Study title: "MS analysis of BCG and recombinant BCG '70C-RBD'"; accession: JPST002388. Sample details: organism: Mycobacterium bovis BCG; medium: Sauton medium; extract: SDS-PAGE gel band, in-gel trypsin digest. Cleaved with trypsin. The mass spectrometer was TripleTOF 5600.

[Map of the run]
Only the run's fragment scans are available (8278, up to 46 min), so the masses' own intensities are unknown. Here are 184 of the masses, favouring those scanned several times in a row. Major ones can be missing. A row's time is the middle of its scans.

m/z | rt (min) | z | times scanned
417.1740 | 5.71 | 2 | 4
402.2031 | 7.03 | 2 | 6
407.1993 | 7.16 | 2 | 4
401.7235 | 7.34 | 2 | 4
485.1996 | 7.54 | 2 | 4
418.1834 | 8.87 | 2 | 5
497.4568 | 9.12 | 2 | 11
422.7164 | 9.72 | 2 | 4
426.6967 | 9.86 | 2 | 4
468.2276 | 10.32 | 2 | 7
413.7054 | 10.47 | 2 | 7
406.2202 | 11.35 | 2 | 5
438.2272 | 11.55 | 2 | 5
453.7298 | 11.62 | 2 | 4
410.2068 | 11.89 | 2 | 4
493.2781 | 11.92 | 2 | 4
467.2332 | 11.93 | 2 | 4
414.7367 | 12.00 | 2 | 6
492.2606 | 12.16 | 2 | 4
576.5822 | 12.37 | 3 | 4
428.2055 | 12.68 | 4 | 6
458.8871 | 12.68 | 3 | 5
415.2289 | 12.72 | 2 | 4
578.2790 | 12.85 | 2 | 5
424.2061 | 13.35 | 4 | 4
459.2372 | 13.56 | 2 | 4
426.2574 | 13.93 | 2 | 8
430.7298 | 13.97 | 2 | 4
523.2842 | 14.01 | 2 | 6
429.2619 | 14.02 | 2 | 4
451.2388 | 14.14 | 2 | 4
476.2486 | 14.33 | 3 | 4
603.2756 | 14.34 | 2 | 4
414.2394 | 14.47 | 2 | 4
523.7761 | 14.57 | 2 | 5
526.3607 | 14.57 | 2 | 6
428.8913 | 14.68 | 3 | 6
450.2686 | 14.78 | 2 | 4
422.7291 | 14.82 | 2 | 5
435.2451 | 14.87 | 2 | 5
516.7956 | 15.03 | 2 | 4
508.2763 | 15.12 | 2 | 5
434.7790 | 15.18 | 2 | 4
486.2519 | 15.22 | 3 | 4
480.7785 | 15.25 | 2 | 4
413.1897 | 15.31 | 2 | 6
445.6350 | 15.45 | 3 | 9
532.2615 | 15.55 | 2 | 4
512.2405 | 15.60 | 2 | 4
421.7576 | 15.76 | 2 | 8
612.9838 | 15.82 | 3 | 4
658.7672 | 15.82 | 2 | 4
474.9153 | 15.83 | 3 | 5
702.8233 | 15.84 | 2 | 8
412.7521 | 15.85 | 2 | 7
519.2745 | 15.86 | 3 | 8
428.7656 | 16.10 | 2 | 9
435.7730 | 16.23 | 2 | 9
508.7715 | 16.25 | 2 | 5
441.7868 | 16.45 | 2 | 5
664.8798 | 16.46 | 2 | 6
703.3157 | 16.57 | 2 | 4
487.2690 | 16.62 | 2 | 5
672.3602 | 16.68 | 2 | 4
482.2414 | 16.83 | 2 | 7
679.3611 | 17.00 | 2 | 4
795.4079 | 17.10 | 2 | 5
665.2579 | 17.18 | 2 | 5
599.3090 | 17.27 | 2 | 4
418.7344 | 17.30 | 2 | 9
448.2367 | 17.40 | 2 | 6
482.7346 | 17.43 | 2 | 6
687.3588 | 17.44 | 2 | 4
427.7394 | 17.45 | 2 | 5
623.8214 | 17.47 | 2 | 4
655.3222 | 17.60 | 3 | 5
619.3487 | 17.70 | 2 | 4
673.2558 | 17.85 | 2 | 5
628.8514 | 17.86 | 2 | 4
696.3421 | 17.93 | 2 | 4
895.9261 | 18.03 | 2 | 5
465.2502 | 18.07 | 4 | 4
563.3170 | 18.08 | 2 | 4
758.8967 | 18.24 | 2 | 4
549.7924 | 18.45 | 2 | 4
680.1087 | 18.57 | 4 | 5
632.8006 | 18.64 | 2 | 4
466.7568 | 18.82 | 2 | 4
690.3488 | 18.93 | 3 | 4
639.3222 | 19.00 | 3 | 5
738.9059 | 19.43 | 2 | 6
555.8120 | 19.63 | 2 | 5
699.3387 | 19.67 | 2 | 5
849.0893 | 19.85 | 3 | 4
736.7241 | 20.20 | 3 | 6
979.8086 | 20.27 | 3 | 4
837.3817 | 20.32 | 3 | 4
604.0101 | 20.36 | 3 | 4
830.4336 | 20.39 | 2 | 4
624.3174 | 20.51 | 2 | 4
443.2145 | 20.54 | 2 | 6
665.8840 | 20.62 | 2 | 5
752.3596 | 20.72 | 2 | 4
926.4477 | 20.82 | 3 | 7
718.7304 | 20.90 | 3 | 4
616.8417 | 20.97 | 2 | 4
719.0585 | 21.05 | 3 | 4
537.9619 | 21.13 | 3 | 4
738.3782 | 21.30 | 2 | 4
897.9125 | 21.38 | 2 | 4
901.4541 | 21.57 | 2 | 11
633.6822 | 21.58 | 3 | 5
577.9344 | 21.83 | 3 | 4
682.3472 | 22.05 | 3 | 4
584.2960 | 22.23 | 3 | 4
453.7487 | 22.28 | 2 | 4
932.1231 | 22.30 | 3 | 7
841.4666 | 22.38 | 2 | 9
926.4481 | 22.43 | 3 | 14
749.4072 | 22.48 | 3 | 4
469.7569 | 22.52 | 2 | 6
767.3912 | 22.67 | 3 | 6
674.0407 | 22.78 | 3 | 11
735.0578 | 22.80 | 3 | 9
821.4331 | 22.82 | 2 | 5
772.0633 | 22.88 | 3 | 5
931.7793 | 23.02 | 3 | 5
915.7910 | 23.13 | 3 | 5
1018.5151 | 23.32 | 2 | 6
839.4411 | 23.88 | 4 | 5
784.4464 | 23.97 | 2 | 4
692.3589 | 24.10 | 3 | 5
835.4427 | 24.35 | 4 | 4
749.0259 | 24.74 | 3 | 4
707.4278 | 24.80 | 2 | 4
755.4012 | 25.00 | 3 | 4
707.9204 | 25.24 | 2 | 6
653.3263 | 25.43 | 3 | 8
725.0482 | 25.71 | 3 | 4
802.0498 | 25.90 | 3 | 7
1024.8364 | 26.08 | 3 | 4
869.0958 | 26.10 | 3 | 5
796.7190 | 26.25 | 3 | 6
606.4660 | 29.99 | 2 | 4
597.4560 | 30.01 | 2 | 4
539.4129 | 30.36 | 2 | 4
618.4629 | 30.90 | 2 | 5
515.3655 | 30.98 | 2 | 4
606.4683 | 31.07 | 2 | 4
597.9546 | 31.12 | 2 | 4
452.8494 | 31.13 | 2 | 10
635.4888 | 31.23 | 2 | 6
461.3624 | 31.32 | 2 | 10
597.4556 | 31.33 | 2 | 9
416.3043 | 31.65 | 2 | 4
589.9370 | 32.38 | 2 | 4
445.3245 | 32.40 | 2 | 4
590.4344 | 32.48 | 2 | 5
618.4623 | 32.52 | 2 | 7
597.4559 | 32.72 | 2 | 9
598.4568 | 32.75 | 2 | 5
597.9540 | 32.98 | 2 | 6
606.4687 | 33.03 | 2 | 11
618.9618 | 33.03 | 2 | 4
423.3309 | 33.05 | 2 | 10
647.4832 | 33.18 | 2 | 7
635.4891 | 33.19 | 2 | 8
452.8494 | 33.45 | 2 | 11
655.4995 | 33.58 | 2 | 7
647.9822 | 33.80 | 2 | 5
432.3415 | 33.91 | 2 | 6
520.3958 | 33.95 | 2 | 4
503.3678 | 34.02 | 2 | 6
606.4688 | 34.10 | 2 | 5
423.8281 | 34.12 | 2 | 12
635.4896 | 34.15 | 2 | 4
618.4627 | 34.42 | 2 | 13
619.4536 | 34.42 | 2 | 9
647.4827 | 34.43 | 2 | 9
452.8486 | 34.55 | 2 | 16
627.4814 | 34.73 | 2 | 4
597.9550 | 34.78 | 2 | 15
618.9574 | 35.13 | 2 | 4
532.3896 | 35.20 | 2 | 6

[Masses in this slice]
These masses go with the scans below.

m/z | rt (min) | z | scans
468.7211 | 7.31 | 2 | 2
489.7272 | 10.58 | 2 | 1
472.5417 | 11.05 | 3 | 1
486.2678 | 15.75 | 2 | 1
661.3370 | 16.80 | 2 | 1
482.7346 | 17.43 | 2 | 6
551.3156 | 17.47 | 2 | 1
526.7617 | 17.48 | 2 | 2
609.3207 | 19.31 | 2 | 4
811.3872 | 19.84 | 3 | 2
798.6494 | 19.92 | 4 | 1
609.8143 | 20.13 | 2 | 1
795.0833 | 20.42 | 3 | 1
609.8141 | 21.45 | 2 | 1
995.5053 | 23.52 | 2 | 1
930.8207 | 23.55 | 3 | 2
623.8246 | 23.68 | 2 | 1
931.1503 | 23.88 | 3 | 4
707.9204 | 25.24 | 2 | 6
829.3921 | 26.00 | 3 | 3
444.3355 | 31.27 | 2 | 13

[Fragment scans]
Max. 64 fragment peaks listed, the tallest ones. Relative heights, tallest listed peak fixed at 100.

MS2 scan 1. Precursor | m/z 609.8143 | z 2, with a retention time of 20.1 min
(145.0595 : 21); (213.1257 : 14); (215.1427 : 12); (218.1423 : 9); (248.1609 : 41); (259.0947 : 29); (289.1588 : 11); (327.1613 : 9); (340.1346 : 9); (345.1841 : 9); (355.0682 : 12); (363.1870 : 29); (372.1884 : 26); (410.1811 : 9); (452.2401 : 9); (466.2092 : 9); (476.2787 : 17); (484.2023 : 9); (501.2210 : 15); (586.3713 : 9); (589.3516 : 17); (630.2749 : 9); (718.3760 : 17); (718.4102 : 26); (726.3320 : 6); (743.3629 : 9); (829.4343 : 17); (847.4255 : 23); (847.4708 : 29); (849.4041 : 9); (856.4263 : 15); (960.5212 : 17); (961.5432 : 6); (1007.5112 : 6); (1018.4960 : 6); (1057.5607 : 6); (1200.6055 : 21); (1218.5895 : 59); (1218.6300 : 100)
Peak identities: 248.1609 y2, 363.1870 y3, 476.2787 y4, 589.3516 y5, 718.4102 y6, 847.4255 y7, 960.5212 y8, 145.0595 b2, 259.0947 b3, 372.1884 b4, 501.2210 b5, 630.2749 b6, 743.3629 b7, 856.4263 b8, 345.1841 y3-H2O, 829.4343 y7-H2O, 1057.5607 y9-NH3, 484.2023 b5-NH3, 726.3320 b7-NH3, 1218.6300 prec
Best match: SGNLQ[+0.9840]ELIDTK
ID confidence: 0.99
Runners-up: none in contention

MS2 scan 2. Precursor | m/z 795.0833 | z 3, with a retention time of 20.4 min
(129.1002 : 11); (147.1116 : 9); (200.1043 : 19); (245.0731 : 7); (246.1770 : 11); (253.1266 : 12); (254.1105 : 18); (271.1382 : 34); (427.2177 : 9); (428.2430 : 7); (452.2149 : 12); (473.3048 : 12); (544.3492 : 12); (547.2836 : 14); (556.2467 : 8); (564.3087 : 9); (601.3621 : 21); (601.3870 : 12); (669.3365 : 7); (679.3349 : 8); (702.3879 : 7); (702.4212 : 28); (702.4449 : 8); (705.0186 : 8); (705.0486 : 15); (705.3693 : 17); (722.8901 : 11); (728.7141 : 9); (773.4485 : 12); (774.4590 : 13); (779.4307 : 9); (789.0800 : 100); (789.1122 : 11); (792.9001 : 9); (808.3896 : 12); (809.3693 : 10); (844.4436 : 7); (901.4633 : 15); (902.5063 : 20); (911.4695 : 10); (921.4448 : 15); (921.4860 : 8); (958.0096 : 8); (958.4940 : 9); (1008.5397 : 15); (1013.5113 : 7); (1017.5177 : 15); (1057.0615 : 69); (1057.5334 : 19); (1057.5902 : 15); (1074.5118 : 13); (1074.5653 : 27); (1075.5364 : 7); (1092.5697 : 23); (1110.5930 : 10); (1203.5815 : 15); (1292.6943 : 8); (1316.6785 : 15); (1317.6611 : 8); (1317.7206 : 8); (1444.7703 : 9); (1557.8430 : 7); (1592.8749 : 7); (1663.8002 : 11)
Peak identities: 147.1116 y1, 246.1770 y2, 473.3048 y4, 544.3492 y5, 601.3621 y6, 702.4212 y7, 773.4485 y8, 902.5063 y9, 1017.5177 y10, 1074.5653 y11, 1203.5815 y12, 1316.6785 y13, 1444.7703 y14, 722.8901 y14++, 1557.8430 y15, 779.4307 y15++, 901.4633 y17++, 958.0096 y18++, 1008.5397 y19++, 1057.0615 y20++, 705.0486 y20+++, 1092.5697 y21++, 728.7141 y21+++, 200.1043 b2, 271.1382 b3, 129.1002 y1-H2O, 1057.5334 y11-NH3, 253.1266 b3-H2O, 254.1105 b3-NH3, 452.2149 b5-NH3, 564.3087 b6-H2O, 679.3349 b7-H2O, 808.3896 b8-H2O, 809.3693 b8-NH3, 921.4860 b9-H2O, 1292.6943 b12-NH3, 1663.8002 b16-H2O, 911.4695 b18-H2O++, 1110.5930 b22-NH3++, 789.0800 prec-H2O+++, 245.0731 int(DE), 427.2177 int(PTLD), 1317.6611 y13 13C
Best match: QAAPTLDELKLEGDEATGANIVK
ID confidence: 0.99
Runners-up: none in contention

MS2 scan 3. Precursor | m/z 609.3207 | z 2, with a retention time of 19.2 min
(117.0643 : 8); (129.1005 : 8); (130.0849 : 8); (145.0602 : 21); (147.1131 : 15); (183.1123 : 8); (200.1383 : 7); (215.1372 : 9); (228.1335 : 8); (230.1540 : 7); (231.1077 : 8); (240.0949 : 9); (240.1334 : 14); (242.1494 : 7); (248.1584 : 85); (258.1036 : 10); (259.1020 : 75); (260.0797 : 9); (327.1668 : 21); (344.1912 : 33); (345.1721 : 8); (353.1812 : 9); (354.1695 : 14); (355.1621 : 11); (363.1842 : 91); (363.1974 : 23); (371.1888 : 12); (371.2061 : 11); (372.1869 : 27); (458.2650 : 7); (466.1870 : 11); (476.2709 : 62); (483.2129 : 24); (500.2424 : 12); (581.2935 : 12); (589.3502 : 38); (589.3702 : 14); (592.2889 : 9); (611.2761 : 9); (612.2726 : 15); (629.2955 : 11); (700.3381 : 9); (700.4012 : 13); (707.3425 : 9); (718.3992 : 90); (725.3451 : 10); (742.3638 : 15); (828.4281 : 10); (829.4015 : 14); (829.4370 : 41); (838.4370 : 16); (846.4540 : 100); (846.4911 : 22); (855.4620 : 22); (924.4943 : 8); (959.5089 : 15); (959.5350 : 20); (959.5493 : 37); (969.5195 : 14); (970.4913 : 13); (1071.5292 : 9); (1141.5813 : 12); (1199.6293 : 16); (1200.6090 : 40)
Against scan 1, this peptide measures about 0.99 Da lighter. Recurring here: that scan's b2, b3, b4, y2, y3, y4, y5 and y6. Shifted by that mass: that scan's b5 to 500.2424, b6 to 629.2955, b7 to 742.3638, y7 to 846.4540, y8 to 959.5350.
Peak identities: 147.1131 y1, 248.1584 y2, 363.1842 y3, 476.2709 y4, 589.3502 y5, 718.3992 y6, 846.4540 y7, 959.5350 y8, 145.0602 b2, 259.1020 b3, 372.1869 b4, 500.2424 b5, 629.2955 b6, 742.3638 b7, 855.4620 b8, 970.4913 b9, 1071.5292 b10, 129.1005 y1-H2O, 130.0849 y1-NH3, 230.1540 y2-H2O, 345.1721 y3-H2O, 458.2650 y4-H2O, 700.4012 y6-H2O, 828.4281 y7-H2O, 829.4370 y7-NH3, 354.1695 b4-H2O, 355.1621 b4-NH3, 483.2129 b5-NH3, 611.2761 b6-H2O, 612.2726 b6-NH3, 725.3451 b7-NH3, 838.4370 b8-NH3, 117.0643 a2, 231.1077 a3, 344.1912 a4, 200.1383 int(NL-CO), 228.1335 int(NL), 240.0949 int(QE-H2O), 242.1494 int(LQ), 258.1036 int(QE), 353.1812 int(LQE-H2O), 371.1888 int(LQE)
Best match: SGNLQELIDTK
ID confidence: 0.99
Runners-up: none in contention

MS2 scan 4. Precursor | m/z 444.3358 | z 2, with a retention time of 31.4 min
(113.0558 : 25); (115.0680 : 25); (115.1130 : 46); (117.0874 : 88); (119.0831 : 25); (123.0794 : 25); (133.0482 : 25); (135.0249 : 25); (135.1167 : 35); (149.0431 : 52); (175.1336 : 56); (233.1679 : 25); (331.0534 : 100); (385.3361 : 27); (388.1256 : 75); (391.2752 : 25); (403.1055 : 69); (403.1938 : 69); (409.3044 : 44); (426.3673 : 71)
Peak identities: none
Best match: unknown

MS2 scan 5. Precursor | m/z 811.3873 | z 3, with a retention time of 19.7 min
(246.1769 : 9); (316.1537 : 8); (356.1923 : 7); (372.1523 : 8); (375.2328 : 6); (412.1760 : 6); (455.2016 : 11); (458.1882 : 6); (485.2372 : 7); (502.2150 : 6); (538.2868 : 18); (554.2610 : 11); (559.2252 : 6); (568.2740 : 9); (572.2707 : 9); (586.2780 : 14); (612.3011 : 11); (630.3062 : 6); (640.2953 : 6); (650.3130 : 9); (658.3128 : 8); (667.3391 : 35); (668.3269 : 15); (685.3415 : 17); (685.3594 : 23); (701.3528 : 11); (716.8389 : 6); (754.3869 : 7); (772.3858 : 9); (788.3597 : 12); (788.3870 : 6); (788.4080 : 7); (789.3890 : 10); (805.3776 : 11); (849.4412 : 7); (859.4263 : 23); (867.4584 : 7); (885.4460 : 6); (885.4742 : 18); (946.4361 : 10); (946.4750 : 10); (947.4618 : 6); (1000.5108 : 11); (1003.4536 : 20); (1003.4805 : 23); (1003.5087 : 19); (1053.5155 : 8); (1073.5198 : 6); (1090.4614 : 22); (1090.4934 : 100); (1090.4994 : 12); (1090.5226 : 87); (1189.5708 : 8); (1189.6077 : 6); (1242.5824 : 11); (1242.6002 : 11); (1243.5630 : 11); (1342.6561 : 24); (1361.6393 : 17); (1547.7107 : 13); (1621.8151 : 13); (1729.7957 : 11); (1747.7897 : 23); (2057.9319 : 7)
Peak identities: 246.1769 y2, 375.2328 y3, 538.2868 y4, 701.3528 y5, 788.3870 y6, 859.4263 y7, 946.4361 y8, 1003.4805 y9, 1090.4994 y10, 1189.5708 y11, 1361.6393 y13, 716.8389 y14++, 1547.7107 y15, 1747.7897 y17, 356.1923 b3, 485.2372 b4, 586.2780 b5, 685.3594 b6, 772.3858 b7, 885.4742 b8, 1000.5108 b9, 1243.5630 b12, 1342.6561 b13, 2057.9319 b20, 1729.7957 y17-H2O, 568.2740 b5-H2O, 667.3391 b6-H2O, 668.3269 b6-NH3, 754.3869 b7-H2O, 867.4584 b8-H2O, 1053.5155 b10-H2O, 805.3776 prec-H2O+++, 316.1537 int(SLD), 372.1523 int(NQE)
Best match: INQETVSLDAN[+0.9840]GVSGSASYYEVK
ID confidence: 0.95
Runners-up: none in contention

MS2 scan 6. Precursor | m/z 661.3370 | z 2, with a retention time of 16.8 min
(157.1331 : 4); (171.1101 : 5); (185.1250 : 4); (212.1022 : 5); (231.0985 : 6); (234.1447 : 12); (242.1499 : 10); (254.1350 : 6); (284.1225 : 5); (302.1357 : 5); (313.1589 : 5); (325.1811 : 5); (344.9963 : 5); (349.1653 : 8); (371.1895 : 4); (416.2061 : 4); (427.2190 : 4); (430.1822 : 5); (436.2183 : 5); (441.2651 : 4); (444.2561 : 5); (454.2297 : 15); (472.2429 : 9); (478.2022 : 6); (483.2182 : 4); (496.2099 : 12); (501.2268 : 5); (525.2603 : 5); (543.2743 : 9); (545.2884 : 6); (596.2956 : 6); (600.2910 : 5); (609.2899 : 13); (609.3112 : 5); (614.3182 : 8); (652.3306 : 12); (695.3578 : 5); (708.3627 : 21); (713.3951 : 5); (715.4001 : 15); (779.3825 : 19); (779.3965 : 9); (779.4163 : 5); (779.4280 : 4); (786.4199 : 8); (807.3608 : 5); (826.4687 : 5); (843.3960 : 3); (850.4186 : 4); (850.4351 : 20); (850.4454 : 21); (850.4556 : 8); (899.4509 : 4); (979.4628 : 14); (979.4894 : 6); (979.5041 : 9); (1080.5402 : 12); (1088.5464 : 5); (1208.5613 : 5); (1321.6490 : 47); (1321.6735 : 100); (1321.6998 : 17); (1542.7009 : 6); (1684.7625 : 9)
Peak identities: 234.1447 y2, 349.1653 y3, 496.2099 y4, 609.2899 y5, 708.3627 y6, 779.3965 y7, 850.4351 y8, 979.4894 y9, 1080.5402 y10, 1208.5613 y12, 171.1101 b2, 242.1499 b3, 472.2429 b5, 543.2743 b6, 614.3182 b7, 713.3951 b8, 826.4687 b9, 1088.5464 b11, 478.2022 y4-H2O, 545.2884 y5-CH4SO, 715.4001 y7-CH4SO, 325.1811 b4-H2O, 454.2297 b5-H2O, 525.2603 b6-H2O, 596.2956 b7-H2O, 695.3578 b8-H2O, 652.3306 prec-H2O++, 1321.6735 prec, 284.1225 int(ATE-H2O), 302.1357 int(ATE), 371.1895 int(EAAV)
Best match: LGATEAAVLM[+15.9949]DSK
ID confidence: 0.99
Runners-up: none in contention

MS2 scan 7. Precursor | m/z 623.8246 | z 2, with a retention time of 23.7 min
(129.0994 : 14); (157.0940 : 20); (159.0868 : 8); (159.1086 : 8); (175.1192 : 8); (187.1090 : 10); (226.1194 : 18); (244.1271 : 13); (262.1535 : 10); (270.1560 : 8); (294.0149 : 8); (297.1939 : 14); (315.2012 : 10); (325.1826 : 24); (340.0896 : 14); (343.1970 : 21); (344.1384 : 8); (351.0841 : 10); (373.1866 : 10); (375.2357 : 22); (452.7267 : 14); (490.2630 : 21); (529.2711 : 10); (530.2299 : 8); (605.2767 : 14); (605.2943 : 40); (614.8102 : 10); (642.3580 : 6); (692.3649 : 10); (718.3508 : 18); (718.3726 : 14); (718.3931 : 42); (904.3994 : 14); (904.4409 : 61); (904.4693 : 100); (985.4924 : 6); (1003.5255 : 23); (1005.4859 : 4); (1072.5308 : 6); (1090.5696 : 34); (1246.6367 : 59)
Peak identities: 175.1192 y1, 262.1535 y2, 375.2357 y3, 490.2630 y4, 605.2943 y5, 718.3726 y6, 904.4409 y7, 452.7267 y7++, 1003.5255 y8, 1090.5696 y9, 157.0940 b2, 244.1271 b3, 343.1970 b4, 529.2711 b5, 642.3580 b6, 985.4924 b9, 1072.5308 b10, 226.1194 b3-H2O, 325.1826 b4-H2O, 129.0994 a2, 315.2012 a4, 614.8102 prec-H2O++, 1246.6367 prec, 187.1090 int(VS), 373.1866 int(SVW), 530.2299 int(WLDD)
Best match: GVSVWLDDLSR
ID confidence: 0.99
Runners-up: none in contention

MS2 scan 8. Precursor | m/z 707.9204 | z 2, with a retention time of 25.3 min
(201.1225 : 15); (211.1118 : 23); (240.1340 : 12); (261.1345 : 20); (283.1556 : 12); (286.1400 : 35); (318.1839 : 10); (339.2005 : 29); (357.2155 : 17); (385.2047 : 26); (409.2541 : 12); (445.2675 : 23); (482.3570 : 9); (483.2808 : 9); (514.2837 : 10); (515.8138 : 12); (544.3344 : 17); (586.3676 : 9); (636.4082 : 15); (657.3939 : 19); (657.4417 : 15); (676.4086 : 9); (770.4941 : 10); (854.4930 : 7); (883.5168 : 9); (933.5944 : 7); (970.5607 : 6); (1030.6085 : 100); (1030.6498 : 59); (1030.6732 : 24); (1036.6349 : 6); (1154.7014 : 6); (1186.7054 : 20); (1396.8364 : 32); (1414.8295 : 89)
Peak identities: 445.2675 y4, 544.3344 y5, 657.4417 y6, 770.4941 y7, 933.5944 y8, 1030.6498 y9, 515.8138 y9++, 1186.7054 y11, 286.1400 b3, 385.2047 b4, 970.5607 b9, 1154.7014 b11, 357.2155 y3-NH3, 211.1118 b2-H2O, 854.4930 b8-NH3, 201.1225 a2, 1414.8295 prec, 657.3939 int(PYILVA)
Best match: Q[+0.9840]VGVPYILVALNK
ID confidence: 0.95
Runners-up: none in contention

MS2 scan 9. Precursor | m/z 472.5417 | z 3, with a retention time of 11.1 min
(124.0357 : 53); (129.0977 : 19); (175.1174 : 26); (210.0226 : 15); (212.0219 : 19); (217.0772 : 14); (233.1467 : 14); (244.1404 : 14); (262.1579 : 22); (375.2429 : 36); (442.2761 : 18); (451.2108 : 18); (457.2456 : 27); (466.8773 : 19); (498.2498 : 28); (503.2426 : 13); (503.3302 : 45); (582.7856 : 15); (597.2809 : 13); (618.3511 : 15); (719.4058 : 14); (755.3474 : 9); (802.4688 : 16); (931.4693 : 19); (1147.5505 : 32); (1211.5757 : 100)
Peak identities: 175.1174 y1, 262.1579 y2, 375.2429 y3, 503.3302 y4, 618.3511 y5, 719.4058 y6, 498.2498 y8++, 1211.5757 y10, 244.1404 y2-H2O, 1147.5505 y10-CH4SO, 597.2809 y10-H2O++, 451.2108 prec-CH4SO+++, 466.8773 prec-NH3+++
Best match: GM[+15.9949]SEEM[+15.9949]TDKLSR
ID confidence: 0.99
Runners-up: none in contention

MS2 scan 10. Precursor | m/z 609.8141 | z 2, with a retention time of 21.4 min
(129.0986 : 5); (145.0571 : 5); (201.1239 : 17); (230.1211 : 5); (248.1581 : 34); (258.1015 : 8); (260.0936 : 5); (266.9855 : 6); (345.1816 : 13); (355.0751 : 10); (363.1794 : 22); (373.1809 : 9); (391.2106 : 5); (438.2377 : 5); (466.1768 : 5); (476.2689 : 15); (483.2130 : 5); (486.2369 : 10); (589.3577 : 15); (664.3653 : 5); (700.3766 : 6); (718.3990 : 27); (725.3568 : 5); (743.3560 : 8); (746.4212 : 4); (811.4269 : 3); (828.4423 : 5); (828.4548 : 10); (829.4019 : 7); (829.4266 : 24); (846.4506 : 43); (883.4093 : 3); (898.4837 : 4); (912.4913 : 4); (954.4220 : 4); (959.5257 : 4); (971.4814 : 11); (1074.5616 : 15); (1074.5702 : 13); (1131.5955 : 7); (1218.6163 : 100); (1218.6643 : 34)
The same precursor as scan 1. A modification may sit on another residue here, which would move the fragments between the two sites. Shared peaks include scan 1's b2, b7, y2, y3, y4, y5 and y6.
Peak identities: 248.1581 y2, 363.1794 y3, 476.2689 y4, 589.3577 y5, 718.3990 y6, 846.4506 y7, 959.5257 y8, 1074.5702 y9, 1131.5955 y10, 145.0571 b2, 260.0936 b3, 373.1809 b4, 743.3560 b7, 971.4814 b9, 345.1816 y3-H2O, 700.3766 y6-H2O, 828.4423 y7-H2O, 829.4266 y7-NH3, 483.2130 b5-H2O, 725.3568 b7-H2O, 954.4220 b9-NH3, 1218.6163 prec
Best match: SGN[+0.9840]LQELIDTK
ID confidence: 0.99
Runners-up: none in contention

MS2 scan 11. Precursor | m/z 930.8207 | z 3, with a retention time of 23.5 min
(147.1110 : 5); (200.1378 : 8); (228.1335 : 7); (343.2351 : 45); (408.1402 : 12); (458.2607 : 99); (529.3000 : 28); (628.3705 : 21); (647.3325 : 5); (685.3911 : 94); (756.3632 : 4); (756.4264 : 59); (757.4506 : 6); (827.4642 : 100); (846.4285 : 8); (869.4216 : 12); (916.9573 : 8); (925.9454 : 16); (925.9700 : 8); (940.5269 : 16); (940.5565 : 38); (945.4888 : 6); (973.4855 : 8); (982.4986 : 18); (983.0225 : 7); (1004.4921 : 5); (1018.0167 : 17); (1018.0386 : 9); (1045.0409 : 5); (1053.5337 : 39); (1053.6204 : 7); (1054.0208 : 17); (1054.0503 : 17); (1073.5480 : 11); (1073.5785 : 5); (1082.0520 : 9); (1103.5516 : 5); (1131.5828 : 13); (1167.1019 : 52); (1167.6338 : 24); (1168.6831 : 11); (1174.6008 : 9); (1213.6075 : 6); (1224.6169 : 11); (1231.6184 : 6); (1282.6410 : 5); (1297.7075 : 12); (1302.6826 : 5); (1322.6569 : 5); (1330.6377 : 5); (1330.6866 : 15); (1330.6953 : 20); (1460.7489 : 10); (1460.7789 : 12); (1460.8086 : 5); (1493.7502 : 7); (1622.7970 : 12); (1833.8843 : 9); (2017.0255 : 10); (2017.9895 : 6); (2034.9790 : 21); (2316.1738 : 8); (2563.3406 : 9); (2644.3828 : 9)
Peak identities: 147.1110 y1, 343.2351 y3, 458.2607 y4, 529.3000 y5, 628.3705 y6, 685.3911 y7, 756.4264 y8, 827.4642 y9, 940.5565 y10, 1053.6204 y11, 1168.6831 y12, 1297.7075 y13, 1460.7489 y14, 2563.3406 y26, 228.1335 b2, 647.3325 b7, 945.4888 b10, 1073.5480 b11, 1174.6008 b12, 1231.6184 b13, 1330.6866 b14, 1493.7502 b15, 1622.7970 b16, 869.4216 b17++, 925.9454 b18++, 982.4986 b19++, 1018.0167 b20++, 1053.5337 b21++, 1082.0520 b22++, 1131.5828 b23++, 1167.1019 b24++, 1224.6169 b25++, 2644.3828 b27, 1322.6569 b27++, 1213.6075 b13-H2O, 1833.8843 b18-NH3, 916.9573 b18-H2O++, 973.4855 b19-H2O++, 2017.0255 b20-H2O, 2017.9895 b20-NH3, 1045.0409 b21-NH3++, 2316.1738 b24-NH3, 200.1378 a2, 1302.6826 a14, 408.1402 int(YED), 1054.0208 b21++ 13C, 1054.0503 b21++ 13C
Best match: NLPAGHGLNAQTGVYEDLLAAGVADPVK
ID confidence: 0.99
Runners-up: none in contention

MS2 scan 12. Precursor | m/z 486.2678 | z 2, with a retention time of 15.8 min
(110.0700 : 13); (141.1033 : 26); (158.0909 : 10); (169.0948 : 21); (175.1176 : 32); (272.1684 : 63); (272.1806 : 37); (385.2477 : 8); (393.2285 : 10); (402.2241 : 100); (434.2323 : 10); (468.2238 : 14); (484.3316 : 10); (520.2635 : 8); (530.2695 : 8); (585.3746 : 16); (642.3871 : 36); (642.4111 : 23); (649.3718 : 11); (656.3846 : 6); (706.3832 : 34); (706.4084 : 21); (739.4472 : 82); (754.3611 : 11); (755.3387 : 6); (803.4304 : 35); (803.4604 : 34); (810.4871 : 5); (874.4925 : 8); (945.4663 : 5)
Peak identities: none
Best match: unknown

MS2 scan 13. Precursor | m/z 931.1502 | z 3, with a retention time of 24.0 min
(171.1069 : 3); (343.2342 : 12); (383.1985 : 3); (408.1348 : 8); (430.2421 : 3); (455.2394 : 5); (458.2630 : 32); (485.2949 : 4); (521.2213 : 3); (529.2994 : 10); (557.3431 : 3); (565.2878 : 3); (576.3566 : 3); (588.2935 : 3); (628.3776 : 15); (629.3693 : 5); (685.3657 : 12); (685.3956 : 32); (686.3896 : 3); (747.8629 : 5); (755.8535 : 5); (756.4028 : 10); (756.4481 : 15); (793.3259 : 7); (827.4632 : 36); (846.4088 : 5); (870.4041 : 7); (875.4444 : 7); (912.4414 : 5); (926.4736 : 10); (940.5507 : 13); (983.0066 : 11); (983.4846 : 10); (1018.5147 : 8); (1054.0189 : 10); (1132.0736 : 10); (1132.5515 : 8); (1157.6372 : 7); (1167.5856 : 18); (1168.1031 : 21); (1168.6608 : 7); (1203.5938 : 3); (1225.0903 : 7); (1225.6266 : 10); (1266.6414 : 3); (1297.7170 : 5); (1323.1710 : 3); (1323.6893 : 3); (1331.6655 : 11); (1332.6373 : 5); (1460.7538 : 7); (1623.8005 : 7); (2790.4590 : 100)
Compared with scan 11, this peptide measures about 0.99 Da heavier. Recurring here: that scan's y5, y6, y7, y9, y10, y12, y13 and y14. Moved by the same mass, divided by the ion's charge: scan 11's b14 to 1331.6655, b16 to 1623.8005, b19++ to 983.0066, b20++ to 1018.5147, b21++ to 1054.0189.
Peak identities: 343.2342 y3, 458.2630 y4, 529.2994 y5, 628.3776 y6, 685.3956 y7, 756.4028 y8, 827.4632 y9, 940.5507 y10, 1168.6608 y12, 1297.7170 y13, 1460.7538 y14, 875.4444 b9, 588.2935 b12++, 1331.6655 b14, 747.8629 b15++, 1623.8005 b16, 926.4736 b18++, 983.0066 b19++, 1018.5147 b20++, 1054.0189 b21++, 1132.0736 b23++, 1167.5856 b24++, 1225.0903 b25++, 1323.1710 b27++, 383.1985 int(VADP), 408.1348 int(YED), 521.2213 int(YEDL), 686.3896 y7 13C, 1168.1031 b24++ 13C, 1323.6893 b27++ 13C
Best match: N[+0.9840]LPAGHGLNAQTGVYEDLLAAGVADPVK
ID confidence: 0.55
Runners-up: NLPAGHGLN[+0.9840]AQTGVYEDLLAAGVADPVK 0.40

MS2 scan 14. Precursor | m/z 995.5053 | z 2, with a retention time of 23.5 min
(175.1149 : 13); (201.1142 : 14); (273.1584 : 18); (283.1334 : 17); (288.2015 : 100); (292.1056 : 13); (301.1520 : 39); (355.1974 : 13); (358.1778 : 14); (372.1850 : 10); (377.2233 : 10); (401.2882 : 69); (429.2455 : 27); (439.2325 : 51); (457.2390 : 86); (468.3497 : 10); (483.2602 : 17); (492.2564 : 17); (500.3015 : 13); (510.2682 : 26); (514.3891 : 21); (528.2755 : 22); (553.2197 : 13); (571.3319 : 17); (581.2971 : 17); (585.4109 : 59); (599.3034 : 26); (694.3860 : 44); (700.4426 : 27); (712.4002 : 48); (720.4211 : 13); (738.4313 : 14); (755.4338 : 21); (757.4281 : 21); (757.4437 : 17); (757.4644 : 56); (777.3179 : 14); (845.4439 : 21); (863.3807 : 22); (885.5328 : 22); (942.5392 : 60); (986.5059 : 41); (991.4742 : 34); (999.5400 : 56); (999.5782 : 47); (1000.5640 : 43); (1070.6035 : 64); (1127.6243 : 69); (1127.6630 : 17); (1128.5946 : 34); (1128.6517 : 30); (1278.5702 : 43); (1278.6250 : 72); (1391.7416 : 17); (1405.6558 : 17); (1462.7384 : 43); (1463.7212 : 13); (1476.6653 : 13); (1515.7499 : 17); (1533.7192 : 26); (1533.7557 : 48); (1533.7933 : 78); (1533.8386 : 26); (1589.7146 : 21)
Peak identities: 175.1149 y1, 288.2015 y2, 401.2882 y3, 514.3891 y4, 585.4109 y5, 700.4426 y6, 757.4644 y7, 885.5328 y8, 942.5392 y9, 999.5400 y10, 1070.6035 y11, 1127.6243 y12, 1278.6250 y13, 1391.7416 y14, 1462.7384 y15, 1533.7557 y16, 845.4439 y18++, 301.1520 b4, 358.1778 b5, 457.2390 b6, 528.2755 b7, 599.3034 b8, 712.4002 b9, 863.3807 b10, 991.4742 b12, 1405.6558 b17, 1476.6653 b18, 1589.7146 b19, 1515.7499 y16-H2O, 283.1334 b4-H2O, 439.2325 b6-H2O, 510.2682 b7-H2O, 581.2971 b8-H2O, 694.3860 b9-H2O, 273.1584 a4, 429.2455 a6, 986.5059 prec-H2O++, 1463.7212 y15 13C
Best match: GSGVGVAALC[+47.9847]GAGGQGDALILR
ID confidence: 0.90
Runners-up: none in contention

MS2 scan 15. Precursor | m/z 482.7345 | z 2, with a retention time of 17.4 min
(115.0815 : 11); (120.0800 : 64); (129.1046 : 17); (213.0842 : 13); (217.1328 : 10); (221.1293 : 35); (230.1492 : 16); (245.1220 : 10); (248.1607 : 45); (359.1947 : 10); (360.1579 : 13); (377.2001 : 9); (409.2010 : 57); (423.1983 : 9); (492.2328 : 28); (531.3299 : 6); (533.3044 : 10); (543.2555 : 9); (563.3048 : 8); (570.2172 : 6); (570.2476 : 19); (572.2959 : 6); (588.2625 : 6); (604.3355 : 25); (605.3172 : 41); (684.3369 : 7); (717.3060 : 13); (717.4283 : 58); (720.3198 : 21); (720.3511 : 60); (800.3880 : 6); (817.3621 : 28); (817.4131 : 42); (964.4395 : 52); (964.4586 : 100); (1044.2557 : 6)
Peak identities: 248.1607 y2, 377.2001 y3, 492.2328 y4, 605.3172 y5, 720.3511 y6, 817.4131 y7, 409.2010 y7++, 245.1220 b2, 360.1579 b3, 588.2625 b5, 717.3060 b6, 129.1046 y1-H2O, 230.1492 y2-H2O, 359.1947 y3-H2O, 800.3880 y7-NH3, 570.2476 b5-H2O, 217.1328 a2, 964.4586 prec, 213.0842 int(PD), 120.0800 immonium F
Best match: FPDLN[+0.9840]ETK
ID confidence: 0.99
Runners-up: none in contention

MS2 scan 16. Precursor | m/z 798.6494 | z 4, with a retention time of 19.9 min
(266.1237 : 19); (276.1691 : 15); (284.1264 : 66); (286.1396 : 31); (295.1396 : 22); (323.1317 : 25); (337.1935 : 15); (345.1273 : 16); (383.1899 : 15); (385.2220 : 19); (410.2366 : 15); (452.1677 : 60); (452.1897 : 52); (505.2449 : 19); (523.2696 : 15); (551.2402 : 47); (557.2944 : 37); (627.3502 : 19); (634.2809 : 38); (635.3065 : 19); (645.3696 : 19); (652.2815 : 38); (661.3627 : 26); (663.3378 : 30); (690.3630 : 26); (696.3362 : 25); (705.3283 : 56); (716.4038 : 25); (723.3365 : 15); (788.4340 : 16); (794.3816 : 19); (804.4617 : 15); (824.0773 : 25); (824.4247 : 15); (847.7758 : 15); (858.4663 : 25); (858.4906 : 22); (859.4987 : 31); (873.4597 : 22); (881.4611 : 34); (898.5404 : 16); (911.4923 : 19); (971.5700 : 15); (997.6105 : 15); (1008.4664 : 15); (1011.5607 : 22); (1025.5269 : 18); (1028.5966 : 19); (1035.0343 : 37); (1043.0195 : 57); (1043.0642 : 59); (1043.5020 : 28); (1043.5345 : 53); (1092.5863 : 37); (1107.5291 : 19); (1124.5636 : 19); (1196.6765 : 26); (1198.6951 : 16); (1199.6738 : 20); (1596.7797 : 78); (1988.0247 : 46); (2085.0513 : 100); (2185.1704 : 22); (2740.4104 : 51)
Peak identities: 661.3627 y6, 911.4923 y8, 1988.0247 y19, 663.3378 y19+++, 2085.0513 y20, 1043.0195 y20++, 1092.5863 y21++, 2740.4104 y27, 266.1237 b3, 323.1317 b4, 452.1677 b5, 551.2402 b6, 652.2815 b7, 723.3365 b8, 1008.4664 b11, 1107.5291 b12, 873.4597 y16-NH3++, 634.2809 b7-H2O, 705.3283 b8-H2O, 295.1396 a4, 794.3816 prec-NH3++++, 284.1264 int(PGE), 286.1396 int(GEV), 383.1899 int(PGEV), 1043.5345 y20++ 13C
Best match: [-17.0265]-QGPGEVTAGDIVPPAGVTVHNPGM[+15.9949]HIATLNDK
ID confidence: 0.90
Runners-up: none in contention

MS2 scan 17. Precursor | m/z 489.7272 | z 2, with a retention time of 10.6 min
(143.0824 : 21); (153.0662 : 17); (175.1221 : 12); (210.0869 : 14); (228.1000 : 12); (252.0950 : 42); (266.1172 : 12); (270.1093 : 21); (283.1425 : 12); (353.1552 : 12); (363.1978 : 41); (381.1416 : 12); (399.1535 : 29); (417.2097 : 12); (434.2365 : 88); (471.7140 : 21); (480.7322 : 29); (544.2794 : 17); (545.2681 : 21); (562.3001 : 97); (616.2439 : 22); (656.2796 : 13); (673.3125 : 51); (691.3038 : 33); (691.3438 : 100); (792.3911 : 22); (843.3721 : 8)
Peak identities: 175.1221 y1, 363.1978 y3, 434.2365 y4, 562.3001 y5, 691.3438 y6, 792.3911 y7, 616.2439 b6, 417.2097 y4-NH3, 544.2794 y5-H2O, 545.2681 y5-NH3, 673.3125 y6-H2O, 270.1093 b3-H2O, 399.1535 b4-H2O, 480.7322 prec-H2O++
Best match: [+42.0106]-GSTEQATSR
ID confidence: 0.99
Runners-up: none in contention

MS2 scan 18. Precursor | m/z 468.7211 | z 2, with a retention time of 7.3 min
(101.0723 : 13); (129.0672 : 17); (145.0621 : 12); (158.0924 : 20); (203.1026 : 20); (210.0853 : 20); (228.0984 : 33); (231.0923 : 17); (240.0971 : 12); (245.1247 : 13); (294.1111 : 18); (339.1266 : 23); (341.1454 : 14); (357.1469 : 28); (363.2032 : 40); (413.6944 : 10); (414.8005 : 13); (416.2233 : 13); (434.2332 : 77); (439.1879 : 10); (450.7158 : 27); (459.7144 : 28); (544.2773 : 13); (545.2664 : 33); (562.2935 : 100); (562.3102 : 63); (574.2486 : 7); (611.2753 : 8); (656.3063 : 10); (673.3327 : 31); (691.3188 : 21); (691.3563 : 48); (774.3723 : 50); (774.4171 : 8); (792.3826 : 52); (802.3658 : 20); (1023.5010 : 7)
Relative to scan 17, this peptide measures about 42.01 Da lighter. Shared peaks include that scan's y3, y4, y5 and y7.
Peak identities: 363.2032 y3, 434.2332 y4, 562.2935 y5, 691.3188 y6, 792.3826 y7, 145.0621 b2, 574.2486 b6, 158.0924 y1-NH3, 245.1247 y2-NH3, 416.2233 y4-H2O, 544.2773 y5-H2O, 545.2664 y5-NH3, 673.3327 y6-H2O, 774.3723 y7-H2O, 228.0984 b3-H2O, 357.1469 b4-H2O, 459.7144 prec-H2O++, 101.0723 immonium Q
Best match: GSTEQATSR
ID confidence: 0.99
Runners-up: none in contention

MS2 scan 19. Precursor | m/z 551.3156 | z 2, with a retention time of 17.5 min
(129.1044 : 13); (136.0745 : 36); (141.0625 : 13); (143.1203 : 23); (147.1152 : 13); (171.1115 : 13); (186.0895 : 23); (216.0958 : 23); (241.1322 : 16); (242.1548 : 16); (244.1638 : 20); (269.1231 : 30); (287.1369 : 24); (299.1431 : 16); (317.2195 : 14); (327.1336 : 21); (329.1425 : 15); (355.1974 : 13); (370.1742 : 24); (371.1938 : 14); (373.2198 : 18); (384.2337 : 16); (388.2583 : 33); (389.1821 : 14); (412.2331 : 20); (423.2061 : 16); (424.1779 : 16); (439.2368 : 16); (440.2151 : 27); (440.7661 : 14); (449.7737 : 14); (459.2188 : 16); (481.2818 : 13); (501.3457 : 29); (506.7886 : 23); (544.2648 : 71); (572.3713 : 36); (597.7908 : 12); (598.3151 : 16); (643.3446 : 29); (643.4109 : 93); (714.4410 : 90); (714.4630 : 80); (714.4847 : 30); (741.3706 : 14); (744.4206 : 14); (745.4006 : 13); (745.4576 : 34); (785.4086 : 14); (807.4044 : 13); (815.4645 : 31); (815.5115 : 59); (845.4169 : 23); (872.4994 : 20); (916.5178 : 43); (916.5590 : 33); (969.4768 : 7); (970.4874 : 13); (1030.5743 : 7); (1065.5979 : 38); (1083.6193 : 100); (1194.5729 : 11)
Peak identities: 147.1152 y1, 317.2195 y3, 388.2583 y4, 501.3457 y5, 572.3713 y6, 643.4109 y7, 714.4410 y8, 815.5115 y9, 916.5590 y10, 1030.5743 y11, 186.0895 b2, 287.1369 b3, 459.2188 b5, 785.4086 b9, 129.1044 y1-H2O, 449.7737 y10-H2O++, 506.7886 y11-H2O++, 269.1231 b3-H2O, 370.1742 b4-H2O, 242.1548 int(LAG)
Best match: ANTTAAALAGLK
ID confidence: 0.99
Runners-up: none in contention

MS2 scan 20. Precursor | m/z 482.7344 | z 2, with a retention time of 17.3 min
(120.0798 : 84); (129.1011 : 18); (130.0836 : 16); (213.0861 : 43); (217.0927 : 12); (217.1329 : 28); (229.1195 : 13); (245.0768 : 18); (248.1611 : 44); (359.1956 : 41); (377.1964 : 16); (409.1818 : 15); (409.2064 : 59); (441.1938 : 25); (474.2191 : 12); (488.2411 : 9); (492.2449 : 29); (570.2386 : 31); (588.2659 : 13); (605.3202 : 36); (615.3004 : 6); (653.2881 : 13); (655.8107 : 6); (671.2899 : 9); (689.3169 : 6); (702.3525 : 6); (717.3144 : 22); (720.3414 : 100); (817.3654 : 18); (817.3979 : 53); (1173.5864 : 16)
Same precursor as scan 15 and at about the same time. The peaks in common include that scan's b6, y2, y3, y4, y5, y6, y7 and y7++.
Peak identities: 248.1611 y2, 377.1964 y3, 492.2449 y4, 605.3202 y5, 720.3414 y6, 817.3979 y7, 409.2064 y7++, 588.2659 b5, 717.3144 b6, 129.1011 y1-H2O, 130.0836 y1-NH3, 359.1956 y3-H2O, 702.3525 y6-H2O, 217.1329 a2, 689.3169 a6, 474.2191 prec-NH3++, 213.0861 int(PD), 229.1195 int(DL), 245.0768 int(N[+0.9840]E), 441.1938 int(PDLN[+0.9840]), 570.2386 int(PDLN[+0.9840]E), 671.2899 int(PDLN[+0.9840]ET), 120.0798 immonium F
Best match: FPDLN[+0.9840]ETK
ID confidence: 0.99
Runners-up: none in contention

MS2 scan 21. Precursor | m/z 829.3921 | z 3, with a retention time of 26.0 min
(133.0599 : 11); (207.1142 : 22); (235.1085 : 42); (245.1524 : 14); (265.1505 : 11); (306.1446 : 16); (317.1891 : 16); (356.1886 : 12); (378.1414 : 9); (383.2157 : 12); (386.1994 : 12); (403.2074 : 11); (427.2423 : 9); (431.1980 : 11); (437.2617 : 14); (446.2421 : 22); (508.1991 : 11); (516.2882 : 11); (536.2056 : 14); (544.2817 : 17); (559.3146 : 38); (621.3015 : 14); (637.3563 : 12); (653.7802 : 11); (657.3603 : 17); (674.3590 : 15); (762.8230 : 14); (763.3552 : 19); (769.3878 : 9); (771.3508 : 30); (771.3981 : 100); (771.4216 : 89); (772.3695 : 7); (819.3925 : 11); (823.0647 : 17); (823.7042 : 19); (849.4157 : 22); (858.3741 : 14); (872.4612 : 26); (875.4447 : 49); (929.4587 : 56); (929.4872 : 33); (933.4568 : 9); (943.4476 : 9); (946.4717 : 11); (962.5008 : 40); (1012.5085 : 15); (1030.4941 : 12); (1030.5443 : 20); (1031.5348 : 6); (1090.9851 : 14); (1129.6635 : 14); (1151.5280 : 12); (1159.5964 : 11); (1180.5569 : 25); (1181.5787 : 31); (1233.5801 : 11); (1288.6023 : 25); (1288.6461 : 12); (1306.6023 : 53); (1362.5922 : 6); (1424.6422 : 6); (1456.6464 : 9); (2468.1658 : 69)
Peak identities: 317.1891 y3, 446.2421 y4, 559.3146 y5, 674.3590 y6, 771.3981 y7, 386.1994 y7++, 872.4612 y8, 929.4587 y9, 1030.4941 y10, 1159.5964 y11, 1306.6023 y12, 653.7802 y12++, 762.8230 y13++, 819.3925 y14++, 933.4568 y16++, 1090.9851 y19++, 235.1085 b2, 306.1446 b3, 403.2074 b4, 621.3015 b6, 849.4157 b8, 962.5008 b9, 1180.5569 b10, 1456.6464 b12, 1012.5085 y10-H2O, 1288.6023 y12-H2O, 207.1142 a2, 823.7042 prec-NH3+++, 431.1980 int(PFAD), 544.2817 int(PFADL), 657.3603 int(PFADLI), 1181.5787 b10 13C
Best match: AYAPFADLIW[+31.9898]M[+15.9949]ETGTPDLEAAR
ID confidence: 0.90
Runners-up: none in contention

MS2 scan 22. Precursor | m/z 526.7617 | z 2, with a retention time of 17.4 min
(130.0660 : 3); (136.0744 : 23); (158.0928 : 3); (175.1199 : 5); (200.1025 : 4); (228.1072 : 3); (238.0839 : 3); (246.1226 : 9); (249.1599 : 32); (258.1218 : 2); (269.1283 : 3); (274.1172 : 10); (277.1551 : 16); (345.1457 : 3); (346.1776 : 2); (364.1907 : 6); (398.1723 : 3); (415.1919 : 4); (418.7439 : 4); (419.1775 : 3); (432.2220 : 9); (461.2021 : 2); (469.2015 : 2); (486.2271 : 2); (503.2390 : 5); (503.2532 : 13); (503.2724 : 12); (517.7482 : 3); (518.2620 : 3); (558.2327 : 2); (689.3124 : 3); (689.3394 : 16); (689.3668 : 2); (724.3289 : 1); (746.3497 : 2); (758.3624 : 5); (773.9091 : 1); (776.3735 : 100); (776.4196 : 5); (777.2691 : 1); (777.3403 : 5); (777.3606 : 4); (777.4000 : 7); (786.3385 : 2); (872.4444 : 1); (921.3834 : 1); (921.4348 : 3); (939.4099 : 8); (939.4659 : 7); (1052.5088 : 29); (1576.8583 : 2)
Peak identities: 175.1199 y1, 432.2220 y3, 503.2532 y4, 689.3394 y5, 776.3735 y6, 277.1551 b2, 364.1907 b3, 158.0928 y1-NH3, 415.1919 y3-NH3, 486.2271 y4-NH3, 758.3624 y6-H2O, 921.4348 y7-H2O, 346.1776 b3-H2O, 249.1599 a2, 1052.5088 prec, 200.1025 int(AQ), 246.1226 int(SW-CO), 258.1218 int(WA), 274.1172 int(SW), 136.0744 immonium Y
Best match: LYSWAQER
ID confidence: 0.99
Runners-up: none in contention

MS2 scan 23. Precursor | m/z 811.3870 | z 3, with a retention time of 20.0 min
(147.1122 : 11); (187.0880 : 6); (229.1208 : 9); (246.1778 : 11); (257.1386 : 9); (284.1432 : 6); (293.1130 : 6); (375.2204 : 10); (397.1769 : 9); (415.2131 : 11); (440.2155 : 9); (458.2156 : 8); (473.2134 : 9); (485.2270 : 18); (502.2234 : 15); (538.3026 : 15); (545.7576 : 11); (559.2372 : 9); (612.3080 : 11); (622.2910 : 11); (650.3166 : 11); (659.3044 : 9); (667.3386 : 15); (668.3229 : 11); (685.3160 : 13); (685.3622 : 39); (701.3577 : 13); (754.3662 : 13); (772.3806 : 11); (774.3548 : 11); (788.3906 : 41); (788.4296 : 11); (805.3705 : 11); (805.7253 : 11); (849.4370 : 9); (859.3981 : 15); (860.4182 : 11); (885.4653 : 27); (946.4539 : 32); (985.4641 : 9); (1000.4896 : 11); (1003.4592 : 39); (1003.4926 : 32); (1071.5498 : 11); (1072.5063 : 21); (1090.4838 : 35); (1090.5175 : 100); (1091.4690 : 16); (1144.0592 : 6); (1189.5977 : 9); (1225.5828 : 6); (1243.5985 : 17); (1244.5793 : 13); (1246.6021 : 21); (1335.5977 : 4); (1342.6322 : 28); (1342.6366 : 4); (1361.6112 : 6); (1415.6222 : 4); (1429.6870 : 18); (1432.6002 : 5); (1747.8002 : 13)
Same precursor as scan 5 and at about the same time. Shared peaks include that scan's y2, y5, y6, y8, y9, y10, y13 and y17.
Peak identities: 147.1122 y1, 246.1778 y2, 375.2204 y3, 538.3026 y4, 701.3577 y5, 788.3906 y6, 859.3981 y7, 946.4539 y8, 1003.4592 y9, 502.2234 y9++, 1090.5175 y10, 545.7576 y10++, 1189.5977 y11, 1246.6021 y12, 1361.6112 y13, 774.3548 y15++, 1747.8002 y17, 485.2270 b4, 685.3622 b6, 772.3806 b7, 885.4653 b8, 1000.4896 b9, 1071.5498 b10, 1243.5985 b12, 1342.6366 b13, 1429.6870 b14, 985.4641 y9-H2O, 1072.5063 y10-H2O, 1415.6222 y14-NH3, 667.3386 b6-H2O, 668.3229 b6-NH3, 754.3662 b7-H2O, 1225.5828 b12-H2O, 805.3705 prec-H2O+++, 805.7253 prec-NH3+++, 229.1208 int(LD), 293.1130 int(YE), 415.2131 int(VSLD)
Best match: INQETVSLDAN[+0.9840]GVSGSASYYEVK
ID confidence: 0.98
Runners-up: none in contention

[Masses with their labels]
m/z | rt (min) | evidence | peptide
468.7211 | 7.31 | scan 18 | GSTEQATSR
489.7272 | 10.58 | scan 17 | [+42.0106]-GSTEQATSR
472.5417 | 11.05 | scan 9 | GM[+15.9949]SEEM[+15.9949]TDKLSR
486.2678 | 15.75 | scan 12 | unknown
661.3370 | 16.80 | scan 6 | LGATEAAVLM[+15.9949]DSK
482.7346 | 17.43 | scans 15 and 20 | FPDLN[+0.9840]ETK
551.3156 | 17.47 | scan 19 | ANTTAAALAGLK
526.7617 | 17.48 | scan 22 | LYSWAQER
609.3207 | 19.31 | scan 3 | SGNLQELIDTK
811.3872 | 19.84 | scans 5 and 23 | INQETVSLDAN[+0.9840]GVSGSASYYEVK
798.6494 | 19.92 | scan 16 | [-17.0265]-QGPGEVTAGDIVPPAGVTVHNPGM[+15.9949]HIATLNDK
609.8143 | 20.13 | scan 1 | SGNLQ[+0.9840]ELIDTK
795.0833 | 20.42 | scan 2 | QAAPTLDELKLEGDEATGANIVK
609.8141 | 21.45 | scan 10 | SGN[+0.9840]LQELIDTK
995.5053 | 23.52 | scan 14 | GSGVGVAALC[+47.9847]GAGGQGDALILR
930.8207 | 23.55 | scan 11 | NLPAGHGLNAQTGVYEDLLAAGVADPVK
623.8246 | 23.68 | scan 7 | GVSVWLDDLSR
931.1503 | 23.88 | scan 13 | N[+0.9840]LPAGHGLNAQTGVYEDLLAAGVADPVK (site uncertain)
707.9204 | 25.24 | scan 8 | Q[+0.9840]VGVPYILVALNK
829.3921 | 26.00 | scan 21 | AYAPFADLIW[+31.9898]M[+15.9949]ETGTPDLEAAR
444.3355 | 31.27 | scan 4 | unknown